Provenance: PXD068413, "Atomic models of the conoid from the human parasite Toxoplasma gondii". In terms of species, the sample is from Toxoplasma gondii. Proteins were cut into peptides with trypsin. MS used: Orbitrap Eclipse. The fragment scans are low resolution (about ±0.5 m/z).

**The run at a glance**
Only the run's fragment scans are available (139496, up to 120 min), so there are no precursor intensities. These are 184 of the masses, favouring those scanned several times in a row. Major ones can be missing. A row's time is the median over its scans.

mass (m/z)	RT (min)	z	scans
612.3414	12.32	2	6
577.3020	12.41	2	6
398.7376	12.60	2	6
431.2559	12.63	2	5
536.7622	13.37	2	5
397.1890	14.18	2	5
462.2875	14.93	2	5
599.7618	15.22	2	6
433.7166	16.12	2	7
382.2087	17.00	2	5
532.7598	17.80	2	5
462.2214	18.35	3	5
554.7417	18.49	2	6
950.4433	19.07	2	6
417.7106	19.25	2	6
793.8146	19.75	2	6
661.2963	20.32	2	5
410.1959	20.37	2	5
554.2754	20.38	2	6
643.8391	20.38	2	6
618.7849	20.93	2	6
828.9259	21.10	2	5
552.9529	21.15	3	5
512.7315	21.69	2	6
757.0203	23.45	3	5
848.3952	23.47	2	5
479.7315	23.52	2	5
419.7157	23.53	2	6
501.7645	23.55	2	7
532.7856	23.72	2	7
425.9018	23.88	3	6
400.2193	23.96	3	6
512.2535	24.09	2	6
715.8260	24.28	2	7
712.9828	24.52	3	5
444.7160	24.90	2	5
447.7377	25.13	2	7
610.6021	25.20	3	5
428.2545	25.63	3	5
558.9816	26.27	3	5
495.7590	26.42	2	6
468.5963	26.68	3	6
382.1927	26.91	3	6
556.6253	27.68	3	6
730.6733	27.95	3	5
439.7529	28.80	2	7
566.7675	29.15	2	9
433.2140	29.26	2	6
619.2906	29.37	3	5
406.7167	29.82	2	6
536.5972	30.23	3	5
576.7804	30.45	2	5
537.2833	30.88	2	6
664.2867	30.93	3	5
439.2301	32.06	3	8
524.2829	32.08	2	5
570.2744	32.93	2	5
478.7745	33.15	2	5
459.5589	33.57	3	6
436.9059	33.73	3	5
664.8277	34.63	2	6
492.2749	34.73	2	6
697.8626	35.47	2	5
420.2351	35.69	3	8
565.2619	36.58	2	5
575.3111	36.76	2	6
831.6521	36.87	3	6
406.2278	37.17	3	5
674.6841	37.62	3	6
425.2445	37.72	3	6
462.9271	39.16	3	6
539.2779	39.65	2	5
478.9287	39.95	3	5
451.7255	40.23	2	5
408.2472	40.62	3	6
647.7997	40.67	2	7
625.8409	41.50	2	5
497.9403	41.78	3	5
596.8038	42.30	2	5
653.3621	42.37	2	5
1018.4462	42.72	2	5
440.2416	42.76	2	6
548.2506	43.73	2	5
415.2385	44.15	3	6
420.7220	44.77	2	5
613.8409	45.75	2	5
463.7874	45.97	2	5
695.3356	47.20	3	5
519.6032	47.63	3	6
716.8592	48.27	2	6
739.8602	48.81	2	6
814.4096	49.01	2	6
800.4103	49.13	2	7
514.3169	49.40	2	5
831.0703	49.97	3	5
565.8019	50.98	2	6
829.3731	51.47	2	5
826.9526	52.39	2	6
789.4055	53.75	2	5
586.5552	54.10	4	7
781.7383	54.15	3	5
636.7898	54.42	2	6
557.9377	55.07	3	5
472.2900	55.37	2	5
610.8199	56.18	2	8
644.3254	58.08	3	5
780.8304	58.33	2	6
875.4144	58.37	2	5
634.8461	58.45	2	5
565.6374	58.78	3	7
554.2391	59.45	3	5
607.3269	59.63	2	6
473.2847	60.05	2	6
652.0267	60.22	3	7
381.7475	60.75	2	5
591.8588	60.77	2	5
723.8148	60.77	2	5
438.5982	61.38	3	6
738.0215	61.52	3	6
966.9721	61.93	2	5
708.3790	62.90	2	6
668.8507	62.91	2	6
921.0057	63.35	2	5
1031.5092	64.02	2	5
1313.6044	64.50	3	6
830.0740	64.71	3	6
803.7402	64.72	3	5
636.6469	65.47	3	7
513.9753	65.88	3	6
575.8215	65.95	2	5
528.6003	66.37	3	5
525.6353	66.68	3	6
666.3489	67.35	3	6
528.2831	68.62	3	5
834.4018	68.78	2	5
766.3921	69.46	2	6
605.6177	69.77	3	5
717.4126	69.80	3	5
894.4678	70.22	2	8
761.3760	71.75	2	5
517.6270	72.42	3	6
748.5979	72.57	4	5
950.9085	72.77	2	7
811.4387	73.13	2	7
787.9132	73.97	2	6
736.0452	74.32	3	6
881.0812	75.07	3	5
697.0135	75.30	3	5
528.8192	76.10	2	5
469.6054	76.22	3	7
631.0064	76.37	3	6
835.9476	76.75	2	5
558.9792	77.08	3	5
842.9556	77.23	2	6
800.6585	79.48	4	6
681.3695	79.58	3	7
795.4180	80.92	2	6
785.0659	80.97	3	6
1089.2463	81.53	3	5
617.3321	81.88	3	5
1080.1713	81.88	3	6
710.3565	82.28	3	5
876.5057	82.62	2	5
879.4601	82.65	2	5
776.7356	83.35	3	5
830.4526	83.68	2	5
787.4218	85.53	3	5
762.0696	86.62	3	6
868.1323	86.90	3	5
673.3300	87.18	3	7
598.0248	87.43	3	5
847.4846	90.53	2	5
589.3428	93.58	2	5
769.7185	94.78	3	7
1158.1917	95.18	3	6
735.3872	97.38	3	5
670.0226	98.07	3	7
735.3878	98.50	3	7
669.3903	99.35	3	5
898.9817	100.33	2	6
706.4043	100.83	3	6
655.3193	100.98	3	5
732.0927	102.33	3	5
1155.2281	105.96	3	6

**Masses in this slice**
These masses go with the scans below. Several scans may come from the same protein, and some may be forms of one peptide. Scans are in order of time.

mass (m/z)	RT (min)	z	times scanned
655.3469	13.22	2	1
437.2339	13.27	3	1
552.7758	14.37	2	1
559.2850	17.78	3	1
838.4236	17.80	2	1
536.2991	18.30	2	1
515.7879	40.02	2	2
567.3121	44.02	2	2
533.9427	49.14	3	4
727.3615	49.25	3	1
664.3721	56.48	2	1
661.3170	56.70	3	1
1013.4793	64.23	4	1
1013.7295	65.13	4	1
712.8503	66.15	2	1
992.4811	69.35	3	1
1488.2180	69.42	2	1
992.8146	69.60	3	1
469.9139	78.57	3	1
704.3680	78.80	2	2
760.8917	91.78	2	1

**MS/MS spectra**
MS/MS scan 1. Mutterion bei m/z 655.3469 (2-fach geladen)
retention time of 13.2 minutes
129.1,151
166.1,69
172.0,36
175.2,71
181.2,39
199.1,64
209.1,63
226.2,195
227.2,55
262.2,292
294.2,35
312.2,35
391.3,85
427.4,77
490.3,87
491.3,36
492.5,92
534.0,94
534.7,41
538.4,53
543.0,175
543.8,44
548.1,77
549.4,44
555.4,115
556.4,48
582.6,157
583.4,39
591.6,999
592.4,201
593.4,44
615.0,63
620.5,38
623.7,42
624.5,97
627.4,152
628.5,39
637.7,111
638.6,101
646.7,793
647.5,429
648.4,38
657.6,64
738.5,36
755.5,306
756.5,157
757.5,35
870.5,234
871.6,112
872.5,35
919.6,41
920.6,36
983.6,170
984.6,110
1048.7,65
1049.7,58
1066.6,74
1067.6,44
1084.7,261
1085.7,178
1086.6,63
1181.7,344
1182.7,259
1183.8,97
Candidate peptides:
  KPTLDQHVESR (high, 99%)
From: Uncharacterized protein (TGME49_284630, A0A125YFC2)
Assigned peaks: 591.6 = y10++, 646.7 = precursor-H2O++, 1181.7 = y10, 755.5 = y6, 262.2 = y2, 1084.7 = y9, 1182.7 = y10 isotope, 870.5 = y7, 226.2 = b2, 1085.7 = y9 isotope, 543.0 = y9++, 983.6 = y8, 756.5 = y6 isotope, 582.6 = y10-H2O++, 627.4 = y5, 555.4 = b5, 871.6 = y7 isotope, 984.6 = y8 isotope, 534.0 = y9-H2O++, 492.5 = y8++, 490.3 = y4, 391.3 = y3, 1066.6 = y9-H2O, 175.2 = y1, 1048.7 = b9, 209.1 = b2-NH3, 538.4 = b5-NH3, 556.4 = b5 isotope, 919.6 = b8, 628.5 = y5 isotope, 491.3 = y4 isotope, 738.5 = y6-NH3

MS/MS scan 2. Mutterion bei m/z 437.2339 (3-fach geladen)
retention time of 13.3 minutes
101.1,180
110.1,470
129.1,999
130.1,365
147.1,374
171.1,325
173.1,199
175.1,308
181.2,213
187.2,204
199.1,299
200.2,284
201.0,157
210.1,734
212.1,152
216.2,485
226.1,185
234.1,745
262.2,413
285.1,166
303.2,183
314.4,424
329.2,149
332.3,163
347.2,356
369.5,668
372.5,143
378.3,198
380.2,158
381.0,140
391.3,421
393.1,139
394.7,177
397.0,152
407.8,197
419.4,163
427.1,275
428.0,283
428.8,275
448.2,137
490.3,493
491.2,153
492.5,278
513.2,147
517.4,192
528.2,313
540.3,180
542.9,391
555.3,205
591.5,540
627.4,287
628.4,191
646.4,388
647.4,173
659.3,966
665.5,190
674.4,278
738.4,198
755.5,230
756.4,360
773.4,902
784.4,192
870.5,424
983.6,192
Same neutral mass as scan 1, at another charge and at about the same time. Shared peaks include that scan's y4, y5, y6, y7, y8, y8++, y9++ and y10++.
Candidate peptides:
  KPTLDQHVESR (high, 99%)
From: Uncharacterized protein (TGME49_284630, A0A125YFC2)
Assigned peaks: 210.1 = y5+++, 591.5 = y10++, 490.3 = y4, 110.1 = immonium H, 314.4 = y5++, 870.5 = y7, 391.3 = y3, 262.2 = y2, 542.9 = y9++, 175.1 = y1, 627.4 = y5, 492.5 = y8++, 755.5 = y6, 555.3 = b5, 738.4 = y6-NH3, 378.3 = y6++, 983.6 = y8, 226.1 = b2, 101.1 = a1, 491.2 = y4 isotope

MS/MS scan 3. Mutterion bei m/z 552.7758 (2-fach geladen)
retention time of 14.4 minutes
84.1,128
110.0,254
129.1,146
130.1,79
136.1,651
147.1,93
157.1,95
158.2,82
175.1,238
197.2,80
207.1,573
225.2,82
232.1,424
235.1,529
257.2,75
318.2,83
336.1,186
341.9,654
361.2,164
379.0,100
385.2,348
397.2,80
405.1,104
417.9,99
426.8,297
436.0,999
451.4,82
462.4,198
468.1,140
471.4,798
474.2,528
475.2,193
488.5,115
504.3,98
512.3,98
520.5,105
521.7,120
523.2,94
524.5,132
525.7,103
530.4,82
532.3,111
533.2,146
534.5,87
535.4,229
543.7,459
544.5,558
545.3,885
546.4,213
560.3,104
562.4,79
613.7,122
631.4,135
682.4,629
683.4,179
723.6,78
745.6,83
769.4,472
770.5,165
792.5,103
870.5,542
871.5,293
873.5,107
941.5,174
Candidate peptides:
  YATSHALEGR (high, 99%)
From: Uncharacterized protein (TGRH88_046610, A0A7J6JZX6)
Assigned peaks: 436.0 = y8++, 545.3 = y5, 471.4 = y9++, 341.9 = y6++, 682.4 = y6, 207.1 = a2, 870.5 = y8, 235.1 = b2, 474.2 = y4, 769.4 = y7, 543.7 = precursor-H2O++, 232.1 = y2, 385.2 = y7++, 871.5 = y8 isotope, 110.0 = immonium H, 175.1 = y1, 546.4 = y5 isotope, 475.2 = y4 isotope, 336.1 = b3, 683.4 = y6 isotope, 941.5 = y9, 770.5 = y7 isotope, 361.2 = y3, 631.4 = b6, 532.3 = a5, 873.5 = b8, 560.3 = b5, 405.1 = b4-H2O, 157.1 = y1-H2O, 318.2 = b3-H2O

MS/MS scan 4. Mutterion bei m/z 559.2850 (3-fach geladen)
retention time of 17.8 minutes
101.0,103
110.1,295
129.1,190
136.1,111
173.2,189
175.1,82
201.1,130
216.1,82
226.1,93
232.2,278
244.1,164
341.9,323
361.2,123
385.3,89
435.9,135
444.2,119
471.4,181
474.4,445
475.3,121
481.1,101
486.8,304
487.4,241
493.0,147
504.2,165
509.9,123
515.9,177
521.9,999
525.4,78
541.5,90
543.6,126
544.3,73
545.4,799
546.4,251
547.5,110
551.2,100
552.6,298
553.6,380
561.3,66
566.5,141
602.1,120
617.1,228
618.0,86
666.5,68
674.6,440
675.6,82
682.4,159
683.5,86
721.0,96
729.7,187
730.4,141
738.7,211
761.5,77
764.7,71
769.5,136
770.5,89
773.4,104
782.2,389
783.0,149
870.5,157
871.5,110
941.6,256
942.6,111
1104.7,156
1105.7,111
Relative to scan 3, this peptide measures about 571.30 Da heavier. The peaks in common include scan 3's y6, y6++, y7, y7++, y8, y8++, y9 and y9++.
Candidate peptides:
  LSQDKYATSHALEGR (high, 99%)
From: Uncharacterized protein (TGRH88_046610, A0A7J6JZX6)
Assigned peaks: 521.9 = y14+++, 545.4 = y5, 474.4 = y4, 674.6 = y12++, 782.2 = y14++, 553.6 = precursor-H2O+++, 341.9 = y6++, 110.1 = immonium H, 232.2 = y2, 941.6 = y9, 546.4 = y5 isotope, 617.1 = y11++, 738.7 = y13++, 173.2 = a2, 471.4 = y9++, 682.4 = y6, 870.5 = y8, 1104.7 = y10, 566.5 = b10++, 769.5 = y7, 435.9 = y8++, 201.1 = b2, 361.2 = y3, 475.3 = y4 isotope, 602.1 = b11++, 444.2 = b4, 942.6 = y9 isotope, 1105.7 = y10 isotope, 136.1 = immonium Y, 871.5 = y8 isotope, 385.3 = y7++, 683.5 = y6 isotope, 175.1 = y1

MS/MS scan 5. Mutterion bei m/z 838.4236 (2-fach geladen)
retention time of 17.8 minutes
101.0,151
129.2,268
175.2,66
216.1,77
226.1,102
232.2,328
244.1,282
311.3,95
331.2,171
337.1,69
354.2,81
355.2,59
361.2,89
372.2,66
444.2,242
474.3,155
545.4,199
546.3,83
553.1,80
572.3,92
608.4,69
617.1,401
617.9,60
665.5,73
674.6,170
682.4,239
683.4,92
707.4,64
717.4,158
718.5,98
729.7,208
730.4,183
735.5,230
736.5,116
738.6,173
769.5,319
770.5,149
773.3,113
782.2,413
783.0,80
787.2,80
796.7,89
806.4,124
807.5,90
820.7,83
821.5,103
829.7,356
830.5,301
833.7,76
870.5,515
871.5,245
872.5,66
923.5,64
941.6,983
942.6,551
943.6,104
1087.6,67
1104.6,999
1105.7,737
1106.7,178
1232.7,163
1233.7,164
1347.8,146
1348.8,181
The same neutral mass as scan 4, at another charge and at about the same time. Recurring here: scan 4's y7, y8, y9, y10, y11++, y12++, y13++ and y14++.
Candidate peptides:
  LSQDKYATSHALEGR (high, 99%)
From: Uncharacterized protein (TGRH88_046610, A0A7J6JZX6)
Assigned peaks: 1104.6 = y10, 941.6 = y9, 1105.7 = y10 isotope, 942.6 = y9 isotope, 870.5 = y8, 782.2 = y14++, 617.1 = y11++, 829.7 = precursor-H2O++, 232.2 = y2, 769.5 = y7, 871.5 = y8 isotope, 444.2 = b4, 682.4 = y6, 735.5 = b6, 545.4 = y5, 738.6 = y13++, 674.6 = y12++, 1232.7 = y11, 717.4 = b6-H2O, 474.3 = y4, 770.5 = y7 isotope, 1347.8 = y12, 806.4 = b7, 736.5 = b6 isotope, 311.3 = b3-H2O, 572.3 = b5, 683.4 = y6 isotope, 361.2 = y3, 546.3 = y5 isotope, 553.1 = y10++, 1087.6 = y10-NH3, 175.2 = y1, 923.5 = y9-H2O, 707.4 = a6

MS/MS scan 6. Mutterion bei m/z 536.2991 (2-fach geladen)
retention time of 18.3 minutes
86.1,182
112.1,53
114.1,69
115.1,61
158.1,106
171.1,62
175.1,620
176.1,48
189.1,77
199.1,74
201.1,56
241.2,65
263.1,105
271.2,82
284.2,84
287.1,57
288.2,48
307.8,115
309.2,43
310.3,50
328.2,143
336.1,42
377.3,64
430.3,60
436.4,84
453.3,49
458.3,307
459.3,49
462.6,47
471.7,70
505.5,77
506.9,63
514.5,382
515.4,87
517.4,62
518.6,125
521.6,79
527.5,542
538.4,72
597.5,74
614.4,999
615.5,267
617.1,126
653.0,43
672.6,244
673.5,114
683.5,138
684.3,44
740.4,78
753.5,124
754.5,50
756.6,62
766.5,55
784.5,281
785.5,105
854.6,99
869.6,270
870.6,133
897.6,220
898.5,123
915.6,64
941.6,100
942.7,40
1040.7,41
Candidate peptides:
  (+42.01)-ASTRPGATLR (high, 99%)
From: Uncharacterized protein (TGRH88_046610, A0A7J6JZX6)
Assigned peaks: 614.4 = y6, 175.1 = y1, 527.5 = precursor-H2O++, 458.3 = b4, 784.5 = b8, 869.6 = a9, 615.5 = y6 isotope, 897.6 = b9, 683.5 = b7, 753.5 = y7-NH3, 898.5 = b9 isotope, 307.8 = y6++, 158.1 = y1-NH3, 785.5 = b8 isotope, 941.6 = y9-NH3, 854.6 = y8-NH3, 284.2 = b3-H2O, 436.4 = y8++, 271.2 = y2-NH3, 597.5 = y6-NH3, 538.4 = b5-NH3, 114.1 = b1, 517.4 = y5, 756.6 = a8, 430.3 = a4, 201.1 = b2, 766.5 = b8-H2O, 754.5 = y7-NH3 isotope, 459.3 = b4 isotope, 684.3 = b7 isotope, 942.7 = y9-NH3 isotope

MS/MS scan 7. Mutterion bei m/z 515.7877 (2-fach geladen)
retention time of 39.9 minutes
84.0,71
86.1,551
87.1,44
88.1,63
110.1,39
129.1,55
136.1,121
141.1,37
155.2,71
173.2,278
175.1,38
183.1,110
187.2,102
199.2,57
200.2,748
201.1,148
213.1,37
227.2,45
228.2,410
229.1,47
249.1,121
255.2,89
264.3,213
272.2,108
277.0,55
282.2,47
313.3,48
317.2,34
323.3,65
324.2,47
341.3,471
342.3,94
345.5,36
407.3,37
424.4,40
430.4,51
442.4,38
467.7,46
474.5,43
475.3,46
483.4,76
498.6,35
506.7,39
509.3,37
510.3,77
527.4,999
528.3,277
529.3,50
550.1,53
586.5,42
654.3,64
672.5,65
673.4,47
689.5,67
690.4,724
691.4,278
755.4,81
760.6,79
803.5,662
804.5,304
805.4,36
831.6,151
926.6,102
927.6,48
Candidate peptides:
  NLLYPGTPR (high, 99%)
From: Uncharacterized protein (TGRH88_046610, A0A7J6JZX6)
Assigned peaks: 527.4 = y5, 200.2 = a2, 690.4 = y6, 803.5 = y7, 86.1 = immonium L/I, 341.3 = b3, 228.2 = b2, 804.5 = y7 isotope, 691.4 = y6 isotope, 528.3 = y5 isotope, 264.3 = y5++, 136.1 = immonium Y, 272.2 = y2, 255.2 = y2-NH3 or y5-H2O++, 510.3 = y5-NH3, 672.5 = y6-H2O, 323.3 = b3-H2O, 430.4 = y4, 313.3 = a3, 175.1 = y1, 509.3 = y5-H2O

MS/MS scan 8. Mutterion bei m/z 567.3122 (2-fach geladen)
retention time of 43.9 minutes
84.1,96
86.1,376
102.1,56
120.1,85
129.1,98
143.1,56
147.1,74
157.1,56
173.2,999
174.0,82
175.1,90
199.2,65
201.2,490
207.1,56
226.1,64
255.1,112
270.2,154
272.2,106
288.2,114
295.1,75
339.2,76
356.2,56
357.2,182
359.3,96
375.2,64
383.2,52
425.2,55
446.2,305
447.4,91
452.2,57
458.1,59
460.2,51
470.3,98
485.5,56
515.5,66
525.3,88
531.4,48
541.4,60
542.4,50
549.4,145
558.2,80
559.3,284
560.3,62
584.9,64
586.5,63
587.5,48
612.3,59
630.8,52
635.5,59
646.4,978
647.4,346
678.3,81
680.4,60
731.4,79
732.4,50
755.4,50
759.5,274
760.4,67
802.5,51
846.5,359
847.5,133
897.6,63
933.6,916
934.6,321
Candidate peptides:
  SLSSLSLSSPR (high, 99%)
From: Uncharacterized protein (TGRH88_046610, A0A7J6JZX6)
Assigned peaks: 173.2 = a2, 646.4 = y6, 933.6 = y9, 201.2 = b2, 86.1 = immonium L/I, 846.5 = y8, 647.4 = y6 isotope, 934.6 = y9 isotope, 446.2 = y4, 759.5 = y7, 357.2 = b4-H2O, 270.2 = b3-H2O, 847.5 = y8 isotope, 288.2 = b3, 255.1 = y2-NH3, 272.2 = y2, 470.3 = b5-H2O, 359.3 = y3, 447.4 = y4 isotope, 175.1 = y1, 760.4 = y7 isotope, 375.2 = b4, 541.4 = y5-H2O, 157.1 = y1-H2O

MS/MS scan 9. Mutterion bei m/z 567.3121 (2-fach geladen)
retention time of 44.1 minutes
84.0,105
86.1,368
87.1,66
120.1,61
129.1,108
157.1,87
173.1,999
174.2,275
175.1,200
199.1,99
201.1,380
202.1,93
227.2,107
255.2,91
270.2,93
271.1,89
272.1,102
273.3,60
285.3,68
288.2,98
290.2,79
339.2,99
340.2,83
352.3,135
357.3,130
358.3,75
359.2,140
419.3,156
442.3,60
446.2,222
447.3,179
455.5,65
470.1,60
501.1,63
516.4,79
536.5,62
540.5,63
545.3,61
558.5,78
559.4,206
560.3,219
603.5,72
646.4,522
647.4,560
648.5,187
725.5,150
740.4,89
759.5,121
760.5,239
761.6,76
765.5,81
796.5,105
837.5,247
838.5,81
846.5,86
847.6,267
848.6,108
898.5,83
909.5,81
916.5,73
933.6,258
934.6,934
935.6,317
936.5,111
Same precursor as scan 8 and at about the same time. The peaks in common include scan 8's y1, y2, y3, y4, y6, y7, y8 and y9.
Candidate peptides:
  SLSSLSLSSPR (high, 99%)
From: Uncharacterized protein (TGRH88_046610, A0A7J6JZX6)
Assigned peaks: 173.1 = a2, 646.4 = y6, 201.1 = b2, 86.1 = immonium L/I, 933.6 = y9, 446.2 = y4, 559.4 = y5, 175.1 = y1, 359.2 = y3, 357.3 = b4-H2O, 759.5 = y7, 272.1 = y2, 288.2 = b3, 270.2 = b3-H2O, 255.2 = y2-NH3, 157.1 = y1-H2O, 846.5 = y8, 558.5 = precursor-H2O++, 916.5 = y9-NH3, 470.1 = b5-H2O

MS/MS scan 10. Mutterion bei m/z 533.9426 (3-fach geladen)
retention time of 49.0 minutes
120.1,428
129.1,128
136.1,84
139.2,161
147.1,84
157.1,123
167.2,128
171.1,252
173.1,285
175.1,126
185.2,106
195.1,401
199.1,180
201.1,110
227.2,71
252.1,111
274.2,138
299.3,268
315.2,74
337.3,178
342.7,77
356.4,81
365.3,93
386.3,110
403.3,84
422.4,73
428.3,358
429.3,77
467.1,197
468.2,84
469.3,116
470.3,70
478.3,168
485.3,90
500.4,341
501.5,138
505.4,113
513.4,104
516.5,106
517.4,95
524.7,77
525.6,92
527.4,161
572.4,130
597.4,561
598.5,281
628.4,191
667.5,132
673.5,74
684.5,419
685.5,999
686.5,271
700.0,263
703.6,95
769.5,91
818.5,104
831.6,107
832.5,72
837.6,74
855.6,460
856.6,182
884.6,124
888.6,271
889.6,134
Candidate peptides:
  VVAENAQGFSPPEVR (high, 99%)
From: Rhoptry protein 7 (G4XMZ7)
Assigned peaks: 597.4 = y5, 120.1 = immonium F, 684.5 = y6, 500.4 = y4, 598.5 = y5 isotope, 888.6 = y8, 299.3 = y5++, 171.1 = a2, 199.1 = b2, 274.2 = y2, 501.5 = y4 isotope, 889.6 = y8 isotope, 175.1 = y1, 386.3 = y3-NH3, 831.6 = y7, 513.4 = b5, 769.5 = b8, 403.3 = y3, 342.7 = y6++, 832.5 = y7 isotope

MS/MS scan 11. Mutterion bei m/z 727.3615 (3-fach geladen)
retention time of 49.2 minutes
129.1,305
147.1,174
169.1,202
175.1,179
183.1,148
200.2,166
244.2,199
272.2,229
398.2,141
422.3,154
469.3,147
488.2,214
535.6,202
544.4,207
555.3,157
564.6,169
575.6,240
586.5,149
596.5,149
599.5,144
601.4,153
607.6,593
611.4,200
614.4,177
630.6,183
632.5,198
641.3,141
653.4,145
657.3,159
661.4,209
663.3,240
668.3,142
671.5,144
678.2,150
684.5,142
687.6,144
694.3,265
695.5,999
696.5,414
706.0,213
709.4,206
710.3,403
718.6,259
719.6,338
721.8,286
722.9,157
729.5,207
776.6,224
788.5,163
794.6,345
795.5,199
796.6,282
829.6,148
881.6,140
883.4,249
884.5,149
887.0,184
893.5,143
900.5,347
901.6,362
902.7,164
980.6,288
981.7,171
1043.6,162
Candidate peptides:
  NSTIKDADKNLSVVC(+57.02)DIC(+57.02)K (high, 99%)
From: Uncharacterized protein (TGME49_284630, A0A125YFC2)
Assigned peaks: 695.5 = y5, 696.5 = y5 isotope, 794.6 = y6, 129.1 = y1-H2O, 980.6 = y8, 721.8 = precursor-H2O+++, 694.3 = b13++, 883.4 = y15++, 776.6 = y6-H2O, 544.4 = b5 or b10++, 535.6 = y4 or b10-H2O++, 795.5 = y6 isotope, 147.1 = y1, 981.7 = y8 isotope, 893.5 = y7

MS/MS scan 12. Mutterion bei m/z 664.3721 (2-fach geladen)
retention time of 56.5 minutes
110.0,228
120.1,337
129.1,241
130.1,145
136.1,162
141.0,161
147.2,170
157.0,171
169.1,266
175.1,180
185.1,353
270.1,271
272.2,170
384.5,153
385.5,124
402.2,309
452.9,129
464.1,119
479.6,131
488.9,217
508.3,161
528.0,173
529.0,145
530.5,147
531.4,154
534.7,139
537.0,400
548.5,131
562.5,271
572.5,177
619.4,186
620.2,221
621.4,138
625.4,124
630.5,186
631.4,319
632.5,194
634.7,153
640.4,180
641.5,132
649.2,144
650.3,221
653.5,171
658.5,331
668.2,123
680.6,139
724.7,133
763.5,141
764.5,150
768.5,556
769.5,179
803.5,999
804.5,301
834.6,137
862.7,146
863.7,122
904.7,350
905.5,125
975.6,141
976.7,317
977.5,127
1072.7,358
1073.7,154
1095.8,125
Candidate peptides:
  LAAPATPSTFVPR (high, 99%)
From: ICE family protease (Caspase) p20 domain-containing protein (TGME49_243298, S8GF50)
Assigned peaks: 803.5 = y7, 537.0 = y10++, 1072.7 = y10, 185.1 = b2, 904.7 = y8, 120.1 = immonium F, 402.2 = y7++, 804.5 = y7 isotope, 619.4 = y5, 175.1 = y1, 572.5 = y11++, 272.2 = y2, 1073.7 = y10 isotope, 975.6 = y9, 452.9 = y8++, 905.5 = y8 isotope

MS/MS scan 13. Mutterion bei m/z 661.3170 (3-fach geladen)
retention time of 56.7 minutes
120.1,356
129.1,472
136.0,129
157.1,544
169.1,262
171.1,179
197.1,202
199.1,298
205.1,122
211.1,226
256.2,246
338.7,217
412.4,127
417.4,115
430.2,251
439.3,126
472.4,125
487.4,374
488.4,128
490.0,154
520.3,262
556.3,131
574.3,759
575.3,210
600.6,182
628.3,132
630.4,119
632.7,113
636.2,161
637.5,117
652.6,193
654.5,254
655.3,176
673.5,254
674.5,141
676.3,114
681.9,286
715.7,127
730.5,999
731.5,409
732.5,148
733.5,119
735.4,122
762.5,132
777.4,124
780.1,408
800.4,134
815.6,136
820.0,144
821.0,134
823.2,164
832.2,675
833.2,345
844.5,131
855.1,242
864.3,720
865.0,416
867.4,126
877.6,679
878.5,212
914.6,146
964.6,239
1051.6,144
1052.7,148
Candidate peptides:
  GVVPVGM(+15.99)AGM(+15.99)SSFGVSGPGEK (high, 99%)
From: Uncharacterized protein (TGRH88_046610, A0A7J6JZX6)
Assigned peaks: 730.5 = y8, 574.3 = y6, 864.3 = y18++, 877.6 = y9, 157.1 = b2, 731.5 = y8 isotope, 487.4 = y5, 120.1 = immonium F, 673.5 = y7, 430.2 = y4, 256.2 = b3, 964.6 = y10, 878.5 = y9 isotope, 575.3 = y6 isotope, 1051.6 = y11, 674.5 = y7 isotope, 815.6 = y17++, 628.3 = y13++, 488.4 = y5 isotope, 439.3 = y9++

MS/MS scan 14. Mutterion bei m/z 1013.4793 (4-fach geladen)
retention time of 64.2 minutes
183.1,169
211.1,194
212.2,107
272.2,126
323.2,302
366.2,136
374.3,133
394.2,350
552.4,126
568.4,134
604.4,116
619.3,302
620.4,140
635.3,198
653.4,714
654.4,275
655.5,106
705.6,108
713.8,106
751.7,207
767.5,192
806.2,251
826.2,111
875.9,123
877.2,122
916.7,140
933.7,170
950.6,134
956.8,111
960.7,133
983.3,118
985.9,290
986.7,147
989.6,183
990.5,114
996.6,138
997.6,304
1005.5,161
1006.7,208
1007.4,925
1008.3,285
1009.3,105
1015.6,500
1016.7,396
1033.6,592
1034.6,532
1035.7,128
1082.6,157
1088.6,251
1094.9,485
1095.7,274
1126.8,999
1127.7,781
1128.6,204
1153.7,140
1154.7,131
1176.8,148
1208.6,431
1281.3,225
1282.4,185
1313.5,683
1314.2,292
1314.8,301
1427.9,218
Candidate peptides:
  EVEGHTPPSVPPQAPLYPAGNIDSGSYHAASM(+15.99)SAPYSPR (fairly high, 90%)
From: Uncharacterized protein (TGRH88_046610, A0A7J6JZX6)
Assigned peaks: 1126.8 = b22++ or y22++, 653.4 = b6, 1313.5 = y25++, 1033.6 = b10, 1015.6 = b10-H2O, 1016.7 = b10-H2O isotope, 619.3 = y5, 654.4 = b6 isotope, 751.7 = y22+++, 635.3 = b6-H2O, 211.1 = b2-H2O, 1082.6 = y10, 1153.7 = y11, 620.4 = y5 isotope, 272.2 = y2, 552.4 = b5, 875.9 = y25+++

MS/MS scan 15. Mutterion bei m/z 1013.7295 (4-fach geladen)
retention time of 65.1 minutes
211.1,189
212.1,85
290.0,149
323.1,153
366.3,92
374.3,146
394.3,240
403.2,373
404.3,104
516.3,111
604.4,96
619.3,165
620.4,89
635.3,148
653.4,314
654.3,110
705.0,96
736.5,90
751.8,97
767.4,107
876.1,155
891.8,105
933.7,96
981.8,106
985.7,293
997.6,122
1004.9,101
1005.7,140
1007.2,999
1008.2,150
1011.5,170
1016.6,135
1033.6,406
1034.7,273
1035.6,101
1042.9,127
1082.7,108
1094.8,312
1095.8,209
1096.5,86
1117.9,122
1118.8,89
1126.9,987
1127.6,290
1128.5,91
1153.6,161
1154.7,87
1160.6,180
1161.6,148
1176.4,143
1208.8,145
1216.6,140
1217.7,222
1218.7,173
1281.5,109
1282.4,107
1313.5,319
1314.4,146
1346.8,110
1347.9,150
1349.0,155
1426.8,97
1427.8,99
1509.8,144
Candidate peptides:
  EVEGHTPPSVPPQAPLYPAGNIDSGSYHAASM(+15.99)SAPYSPR picked at isotope +1 (medium, 65%)
  EVEGHTPPSVPPQAPLYPAGN(+0.98)IDSGSYHAASM(+15.99)SAPYSPR (very low, 20%)
The extra dalton could be deamidation or an isotope peak.
From: Uncharacterized protein (TGRH88_046610, A0A7J6JZX6)
Assigned peaks (first sequence): 1007.2 = y29+++, 1126.9 = b22++ or y22++, 1033.6 = b10, 1313.5 = y25++, 653.4 = b6, 1034.7 = b10 isotope, 211.1 = b2-H2O, 1011.5 = y9, 619.3 = y5, 1153.6 = y11, 876.1 = y25+++, 1349.0 = y26++, 635.3 = b6-H2O, 1509.8 = y29++, 654.3 = b6 isotope, 1082.7 = y10, 1427.8 = b14 isotope, 1426.8 = b14, 620.4 = y5 isotope, 1154.7 = y11 isotope

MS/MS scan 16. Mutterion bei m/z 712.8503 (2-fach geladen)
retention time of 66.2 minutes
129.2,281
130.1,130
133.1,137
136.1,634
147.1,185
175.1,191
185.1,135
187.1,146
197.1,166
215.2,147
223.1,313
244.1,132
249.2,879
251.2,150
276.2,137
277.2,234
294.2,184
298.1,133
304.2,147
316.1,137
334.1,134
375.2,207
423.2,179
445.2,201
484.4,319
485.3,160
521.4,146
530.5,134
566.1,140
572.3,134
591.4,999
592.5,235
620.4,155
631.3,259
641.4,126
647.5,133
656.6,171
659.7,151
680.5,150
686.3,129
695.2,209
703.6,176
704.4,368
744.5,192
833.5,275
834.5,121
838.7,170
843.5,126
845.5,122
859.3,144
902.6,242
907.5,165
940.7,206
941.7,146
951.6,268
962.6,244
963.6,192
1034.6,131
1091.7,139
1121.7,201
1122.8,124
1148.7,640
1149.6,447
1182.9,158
Candidate peptides:
  LYGEEELPAEFK (high, 99%)
From: Transcription factor IIB, putative (TGME49_315300, A0A125YSW6)
Assigned peaks: 591.4 = y5, 249.2 = a2, 1148.7 = y10, 136.1 = immonium Y, 1149.6 = y10 isotope, 704.4 = y6, 129.2 = y1-H2O, 833.5 = y7, 962.6 = y8, 277.2 = b2, 445.2 = b4-H2O, 147.1 = y1, 294.2 = y2, 423.2 = y3, 656.6 = y11++, 1091.7 = y9, 276.2 = y2-H2O, 334.1 = b3

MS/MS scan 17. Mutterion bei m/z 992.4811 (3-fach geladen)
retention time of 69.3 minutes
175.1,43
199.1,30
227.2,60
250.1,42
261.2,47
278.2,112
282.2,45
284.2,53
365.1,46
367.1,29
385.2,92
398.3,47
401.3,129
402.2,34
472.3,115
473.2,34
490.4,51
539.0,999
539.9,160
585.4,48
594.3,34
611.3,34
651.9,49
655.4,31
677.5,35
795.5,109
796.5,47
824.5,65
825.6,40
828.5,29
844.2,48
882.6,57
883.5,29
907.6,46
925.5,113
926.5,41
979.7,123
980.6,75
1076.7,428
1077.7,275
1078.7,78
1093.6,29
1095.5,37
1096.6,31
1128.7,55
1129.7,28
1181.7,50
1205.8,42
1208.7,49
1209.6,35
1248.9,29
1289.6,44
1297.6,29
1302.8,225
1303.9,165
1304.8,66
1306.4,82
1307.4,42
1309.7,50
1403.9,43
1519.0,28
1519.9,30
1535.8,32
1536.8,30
Candidate peptides:
  NYSPPPSSQTETPADTPEPPSPLLAPER (high, 99%)
From: Uncharacterized protein (TGRH88_046610, A0A7J6JZX6)
Assigned peaks: 539.0 = y10++, 1076.7 = y10, 1077.7 = y10 isotope, 1302.8 = y12, 1303.9 = y12 isotope, 401.3 = y3, 979.7 = y9, 472.3 = y4, 278.2 = b2, 795.5 = y7, 1306.4 = y25++, 980.6 = y9 isotope, 882.6 = y8, 490.4 = y9++, 651.9 = y12++, 844.2 = y16++, 585.4 = y5, 796.5 = y7 isotope, 398.3 = y7++, 261.2 = b2-NH3, 365.1 = b3, 1289.6 = b12, 1403.9 = y13, 175.1 = y1, 250.1 = a2, 1205.8 = y11, 473.2 = y4 isotope, 402.2 = y3 isotope, 1519.9 = y14 isotope, 828.5 = b16-H2O++, 883.5 = y8 isotope, 1519.0 = y14

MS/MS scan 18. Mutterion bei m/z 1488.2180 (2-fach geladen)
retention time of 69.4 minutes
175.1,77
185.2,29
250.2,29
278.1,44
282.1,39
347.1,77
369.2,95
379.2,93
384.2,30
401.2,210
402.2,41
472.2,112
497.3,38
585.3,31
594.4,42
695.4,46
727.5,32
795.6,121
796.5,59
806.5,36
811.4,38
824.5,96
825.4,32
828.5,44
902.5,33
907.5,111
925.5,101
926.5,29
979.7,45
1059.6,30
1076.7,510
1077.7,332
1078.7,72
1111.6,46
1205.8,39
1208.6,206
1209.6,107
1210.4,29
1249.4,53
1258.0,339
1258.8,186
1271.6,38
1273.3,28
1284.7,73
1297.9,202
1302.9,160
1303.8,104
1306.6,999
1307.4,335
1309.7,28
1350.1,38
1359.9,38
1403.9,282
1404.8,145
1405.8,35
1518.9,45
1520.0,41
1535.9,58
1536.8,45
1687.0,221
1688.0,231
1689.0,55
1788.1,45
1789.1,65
The same neutral mass as scan 17, in a different charge state and at about the same time. The peaks in common include that scan's y7, y9, y10, y11, y12, y13, y14 and y25++.
Candidate peptides:
  NYSPPPSSQTETPADTPEPPSPLLAPER (high, 99%)
From: Uncharacterized protein (TGRH88_046610, A0A7J6JZX6)
Assigned peaks: 1306.6 = y25++, 1076.7 = y10, 1258.0 = y24++, 1077.7 = y10 isotope, 1403.9 = y13, 1688.0 = y16 isotope, 1687.0 = y16, 401.2 = y3, 1302.9 = y12, 1404.8 = y13 isotope, 795.6 = y7, 472.2 = y4, 1303.8 = y12 isotope, 347.1 = b3-H2O, 175.1 = y1, 1284.7 = y12-H2O, 796.5 = y7 isotope, 1788.1 = y17, 979.7 = y9, 1518.9 = y14, 278.1 = b2, 402.2 = y3 isotope, 1520.0 = y14 isotope, 1205.8 = y11, 1271.6 = b12-H2O, 585.3 = y5, 1059.6 = b10, 384.2 = y3-NH3, 250.2 = a2

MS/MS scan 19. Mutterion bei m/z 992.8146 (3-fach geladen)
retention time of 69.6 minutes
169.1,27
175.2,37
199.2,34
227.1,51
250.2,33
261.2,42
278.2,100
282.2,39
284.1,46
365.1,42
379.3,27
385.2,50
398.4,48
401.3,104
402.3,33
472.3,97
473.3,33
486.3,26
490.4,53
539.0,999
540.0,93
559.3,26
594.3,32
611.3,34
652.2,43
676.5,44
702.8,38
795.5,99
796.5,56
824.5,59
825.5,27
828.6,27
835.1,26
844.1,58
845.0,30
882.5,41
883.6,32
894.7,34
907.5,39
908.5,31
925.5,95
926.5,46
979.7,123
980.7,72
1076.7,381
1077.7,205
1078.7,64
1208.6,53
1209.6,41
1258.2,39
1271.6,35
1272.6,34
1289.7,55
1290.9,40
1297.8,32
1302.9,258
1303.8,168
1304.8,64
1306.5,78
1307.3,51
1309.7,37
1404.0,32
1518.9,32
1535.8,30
Candidate peptides:
  NYSPPPSSQTETPADTPEPPSPLLAPER picked at isotope +1 (high, 99%)
From: Uncharacterized protein (TGRH88_046610, A0A7J6JZX6)
Assigned peaks: 539.0 = y10++, 1076.7 = y10, 1302.9 = y12, 1077.7 = y10 isotope, 1303.8 = y12 isotope, 979.7 = y9, 401.3 = y3, 278.2 = b2, 795.5 = y7, 472.3 = y4, 1306.5 = y25++, 980.7 = y9 isotope, 844.1 = y16++, 796.5 = y7 isotope, 1289.7 = b12, 490.4 = y9++, 398.4 = y7++, 365.1 = b3, 261.2 = b2-NH3, 882.5 = y8, 175.2 = y1, 1271.6 = b12-H2O, 894.7 = y17++, 473.3 = y4 isotope, 250.2 = a2, 402.3 = y3 isotope, 1518.9 = y14, 1404.0 = y13, 828.6 = b16-H2O++, 559.3 = b5

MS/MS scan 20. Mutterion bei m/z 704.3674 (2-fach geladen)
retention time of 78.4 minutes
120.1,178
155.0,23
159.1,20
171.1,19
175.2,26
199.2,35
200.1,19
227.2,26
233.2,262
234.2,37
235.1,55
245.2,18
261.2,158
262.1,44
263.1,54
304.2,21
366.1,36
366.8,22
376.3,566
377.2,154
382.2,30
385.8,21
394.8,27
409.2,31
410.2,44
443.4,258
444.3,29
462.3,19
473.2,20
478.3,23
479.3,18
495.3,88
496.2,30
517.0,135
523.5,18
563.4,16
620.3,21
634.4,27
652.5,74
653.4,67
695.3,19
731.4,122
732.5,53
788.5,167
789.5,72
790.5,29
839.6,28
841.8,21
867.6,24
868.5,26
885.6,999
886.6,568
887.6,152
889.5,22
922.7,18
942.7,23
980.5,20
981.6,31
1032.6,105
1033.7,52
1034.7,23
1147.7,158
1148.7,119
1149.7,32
Candidate peptides:
  LFDFPGPATSLSR (high, 99%)
From: Uncharacterized protein (TGRH88_046610, A0A7J6JZX6)
Assigned peaks: 885.6 = y9, 886.6 = y9 isotope, 376.3 = b3, 233.2 = a2, 443.4 = y9++, 120.1 = immonium F, 788.5 = y8, 1147.7 = y11, 261.2 = b2, 377.2 = b3 isotope, 517.0 = y10++, 731.4 = y7, 1148.7 = y11 isotope, 1032.6 = y10, 495.3 = a4, 789.5 = y8 isotope, 732.5 = y7 isotope, 394.8 = y8++, 634.4 = y6, 175.2 = y1, 868.5 = y9-NH3, 867.6 = y9-H2O, 620.3 = b5, 563.4 = y5

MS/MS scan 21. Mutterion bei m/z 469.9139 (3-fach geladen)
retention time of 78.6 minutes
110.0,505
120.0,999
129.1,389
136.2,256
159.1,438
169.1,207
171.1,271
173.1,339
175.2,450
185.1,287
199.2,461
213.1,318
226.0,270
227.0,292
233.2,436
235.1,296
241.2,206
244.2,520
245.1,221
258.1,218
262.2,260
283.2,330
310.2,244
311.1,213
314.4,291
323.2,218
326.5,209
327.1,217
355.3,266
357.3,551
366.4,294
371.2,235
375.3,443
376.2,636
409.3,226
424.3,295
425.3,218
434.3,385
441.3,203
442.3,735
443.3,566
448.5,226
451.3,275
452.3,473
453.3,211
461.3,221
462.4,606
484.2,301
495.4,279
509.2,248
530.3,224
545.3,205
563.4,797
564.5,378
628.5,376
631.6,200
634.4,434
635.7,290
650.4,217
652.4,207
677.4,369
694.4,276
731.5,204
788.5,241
Same neutral mass as scan 20, at another charge and at about the same time. Shared peaks include that scan's b3, y1, y5, y6, y7 and y8.
Candidate peptides:
  LFDFPGPATSLSR (high, 99%)
From: Uncharacterized protein (TGRH88_046610, A0A7J6JZX6)
Assigned peaks: 120.0 = immonium F, 563.4 = y5, 376.2 = b3, 462.4 = y4, 175.2 = y1, 375.3 = y3, 233.2 = a2, 634.4 = y6, 564.5 = y5 isotope, 677.4 = b6, 366.4 = y7++, 262.2 = y2, 788.5 = y8, 545.3 = y5-H2O, 731.5 = y7

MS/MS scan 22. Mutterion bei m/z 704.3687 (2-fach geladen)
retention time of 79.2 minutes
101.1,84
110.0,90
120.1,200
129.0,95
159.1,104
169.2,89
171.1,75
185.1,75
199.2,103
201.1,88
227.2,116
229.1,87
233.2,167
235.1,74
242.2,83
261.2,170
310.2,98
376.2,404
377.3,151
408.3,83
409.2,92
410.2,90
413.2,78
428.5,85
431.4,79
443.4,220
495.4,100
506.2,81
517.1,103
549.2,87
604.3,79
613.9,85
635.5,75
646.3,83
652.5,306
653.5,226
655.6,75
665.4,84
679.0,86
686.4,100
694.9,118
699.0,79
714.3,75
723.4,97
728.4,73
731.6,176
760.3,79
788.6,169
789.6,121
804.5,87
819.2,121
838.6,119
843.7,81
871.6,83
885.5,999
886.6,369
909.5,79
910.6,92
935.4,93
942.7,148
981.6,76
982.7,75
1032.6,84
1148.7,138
Same precursor as scan 20. Recurring here: scan 20's b2, b3, y7, y8, y9, y9++, y10 and y10++.
Candidate peptides:
  LFDFPGPATSLSR (fairly high, 90%)
From: Uncharacterized protein (TGRH88_046610, A0A7J6JZX6)
Assigned peaks: 885.5 = y9, 376.2 = b3, 886.6 = y9 isotope, 443.4 = y9++, 120.1 = immonium F, 731.6 = y7, 261.2 = b2, 788.6 = y8, 233.2 = a2, 517.1 = y10++, 495.4 = a4, 1032.6 = y10, 714.3 = y7-NH3

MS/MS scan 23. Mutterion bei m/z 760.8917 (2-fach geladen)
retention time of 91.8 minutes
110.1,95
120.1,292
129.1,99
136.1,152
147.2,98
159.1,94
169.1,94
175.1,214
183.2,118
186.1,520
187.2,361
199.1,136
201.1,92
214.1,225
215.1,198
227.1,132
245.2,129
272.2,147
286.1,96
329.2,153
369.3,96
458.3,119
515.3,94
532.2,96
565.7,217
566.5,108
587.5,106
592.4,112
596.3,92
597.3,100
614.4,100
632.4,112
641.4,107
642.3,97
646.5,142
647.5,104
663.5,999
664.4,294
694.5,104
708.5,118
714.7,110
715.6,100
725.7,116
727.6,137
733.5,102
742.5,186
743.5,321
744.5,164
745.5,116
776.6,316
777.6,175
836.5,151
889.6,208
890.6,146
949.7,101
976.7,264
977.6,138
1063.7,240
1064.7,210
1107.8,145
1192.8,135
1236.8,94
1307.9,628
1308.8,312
Candidate peptides:
  NVDESSLLPFFPR (high, 99%)
From: ICE family protease (Caspase) p20 domain-containing protein (TGME49_243298, S8GF50)
Assigned peaks: 663.5 = y5, 1307.9 = y11, 186.1 = a2, 776.6 = y6, 1308.8 = y11 isotope, 664.4 = y5 isotope, 120.1 = immonium F, 976.7 = y8, 1063.7 = y9, 214.1 = b2, 175.1 = y1, 889.6 = y7, 777.6 = y6 isotope, 329.2 = b3, 272.2 = y2, 890.6 = y7 isotope, 646.5 = y5-NH3, 977.6 = y8 isotope, 1192.8 = y10, 458.3 = b4, 632.4 = b6, 614.4 = b6-H2O

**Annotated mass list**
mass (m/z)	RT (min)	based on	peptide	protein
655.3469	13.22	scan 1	KPTLDQHVESR	Uncharacterized protein (A0A125YFC2)
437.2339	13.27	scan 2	KPTLDQHVESR	Uncharacterized protein (A0A125YFC2)
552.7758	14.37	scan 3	YATSHALEGR	Uncharacterized protein (A0A7J6JZX6)
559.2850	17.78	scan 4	LSQDKYATSHALEGR	Uncharacterized protein (A0A7J6JZX6)
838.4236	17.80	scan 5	LSQDKYATSHALEGR	Uncharacterized protein (A0A7J6JZX6)
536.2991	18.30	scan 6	(+42.01)-ASTRPGATLR	Uncharacterized protein (A0A7J6JZX6)
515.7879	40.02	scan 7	NLLYPGTPR	Uncharacterized protein (A0A7J6JZX6)
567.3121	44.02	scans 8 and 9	SLSSLSLSSPR	Uncharacterized protein (A0A7J6JZX6)
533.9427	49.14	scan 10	VVAENAQGFSPPEVR	Rhoptry protein 7 (G4XMZ7)
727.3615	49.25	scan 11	NSTIKDADKNLSVVC(+57.02)DIC(+57.02)K	Uncharacterized protein (A0A125YFC2)
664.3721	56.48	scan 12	LAAPATPSTFVPR	ICE family protease (Caspase) p20 domain-containing protein (S8GF50)
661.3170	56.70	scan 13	GVVPVGM(+15.99)AGM(+15.99)SSFGVSGPGEK	Uncharacterized protein (A0A7J6JZX6)
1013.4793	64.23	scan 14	EVEGHTPPSVPPQAPLYPAGNIDSGSYHAASM(+15.99)SAPYSPR	Uncharacterized protein (A0A7J6JZX6)
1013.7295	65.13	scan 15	EVEGHTPPSVPPQAPLYPAGNIDSGSYHAASM(+15.99)SAPYSPR picked at isotope +1 (uncertain)	Uncharacterized protein (A0A7J6JZX6)
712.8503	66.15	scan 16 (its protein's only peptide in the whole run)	LYGEEELPAEFK	Transcription factor IIB, putative (A0A125YSW6) (rests on one peptide)
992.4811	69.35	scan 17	NYSPPPSSQTETPADTPEPPSPLLAPER	Uncharacterized protein (A0A7J6JZX6)
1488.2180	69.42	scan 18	NYSPPPSSQTETPADTPEPPSPLLAPER	Uncharacterized protein (A0A7J6JZX6)
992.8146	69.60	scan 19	NYSPPPSSQTETPADTPEPPSPLLAPER picked at isotope +1	Uncharacterized protein (A0A7J6JZX6)
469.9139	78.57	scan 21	LFDFPGPATSLSR	Uncharacterized protein (A0A7J6JZX6)
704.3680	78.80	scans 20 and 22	LFDFPGPATSLSR	Uncharacterized protein (A0A7J6JZX6)
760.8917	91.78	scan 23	NVDESSLLPFFPR	ICE family protease (Caspase) p20 domain-containing protein (S8GF50)

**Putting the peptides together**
- Scans 1, 2 and 11: 2 peptides of Uncharacterized protein (TGME49_284630, A0A125YFC2). These scans cover residues 24-42 and 51-61 of its 76 residues.
- Scans 3, 4, 5, 6, 7, 8, 9, 13, 14, 15, 17, 18, 19, 20, 21 and 22: 9 peptides of Uncharacterized protein (TGRH88_046610, A0A7J6JZX6). These scans cover residues 2-59, 82-122, 154-179 and 189-209 of its 1082 residues.
- Scans 12 and 23: 2 peptides of ICE family protease (Caspase) p20 domain-containing protein (TGME49_243298, S8GF50). These scans cover residues 333-345 and 1208-1220 of its 2055 residues.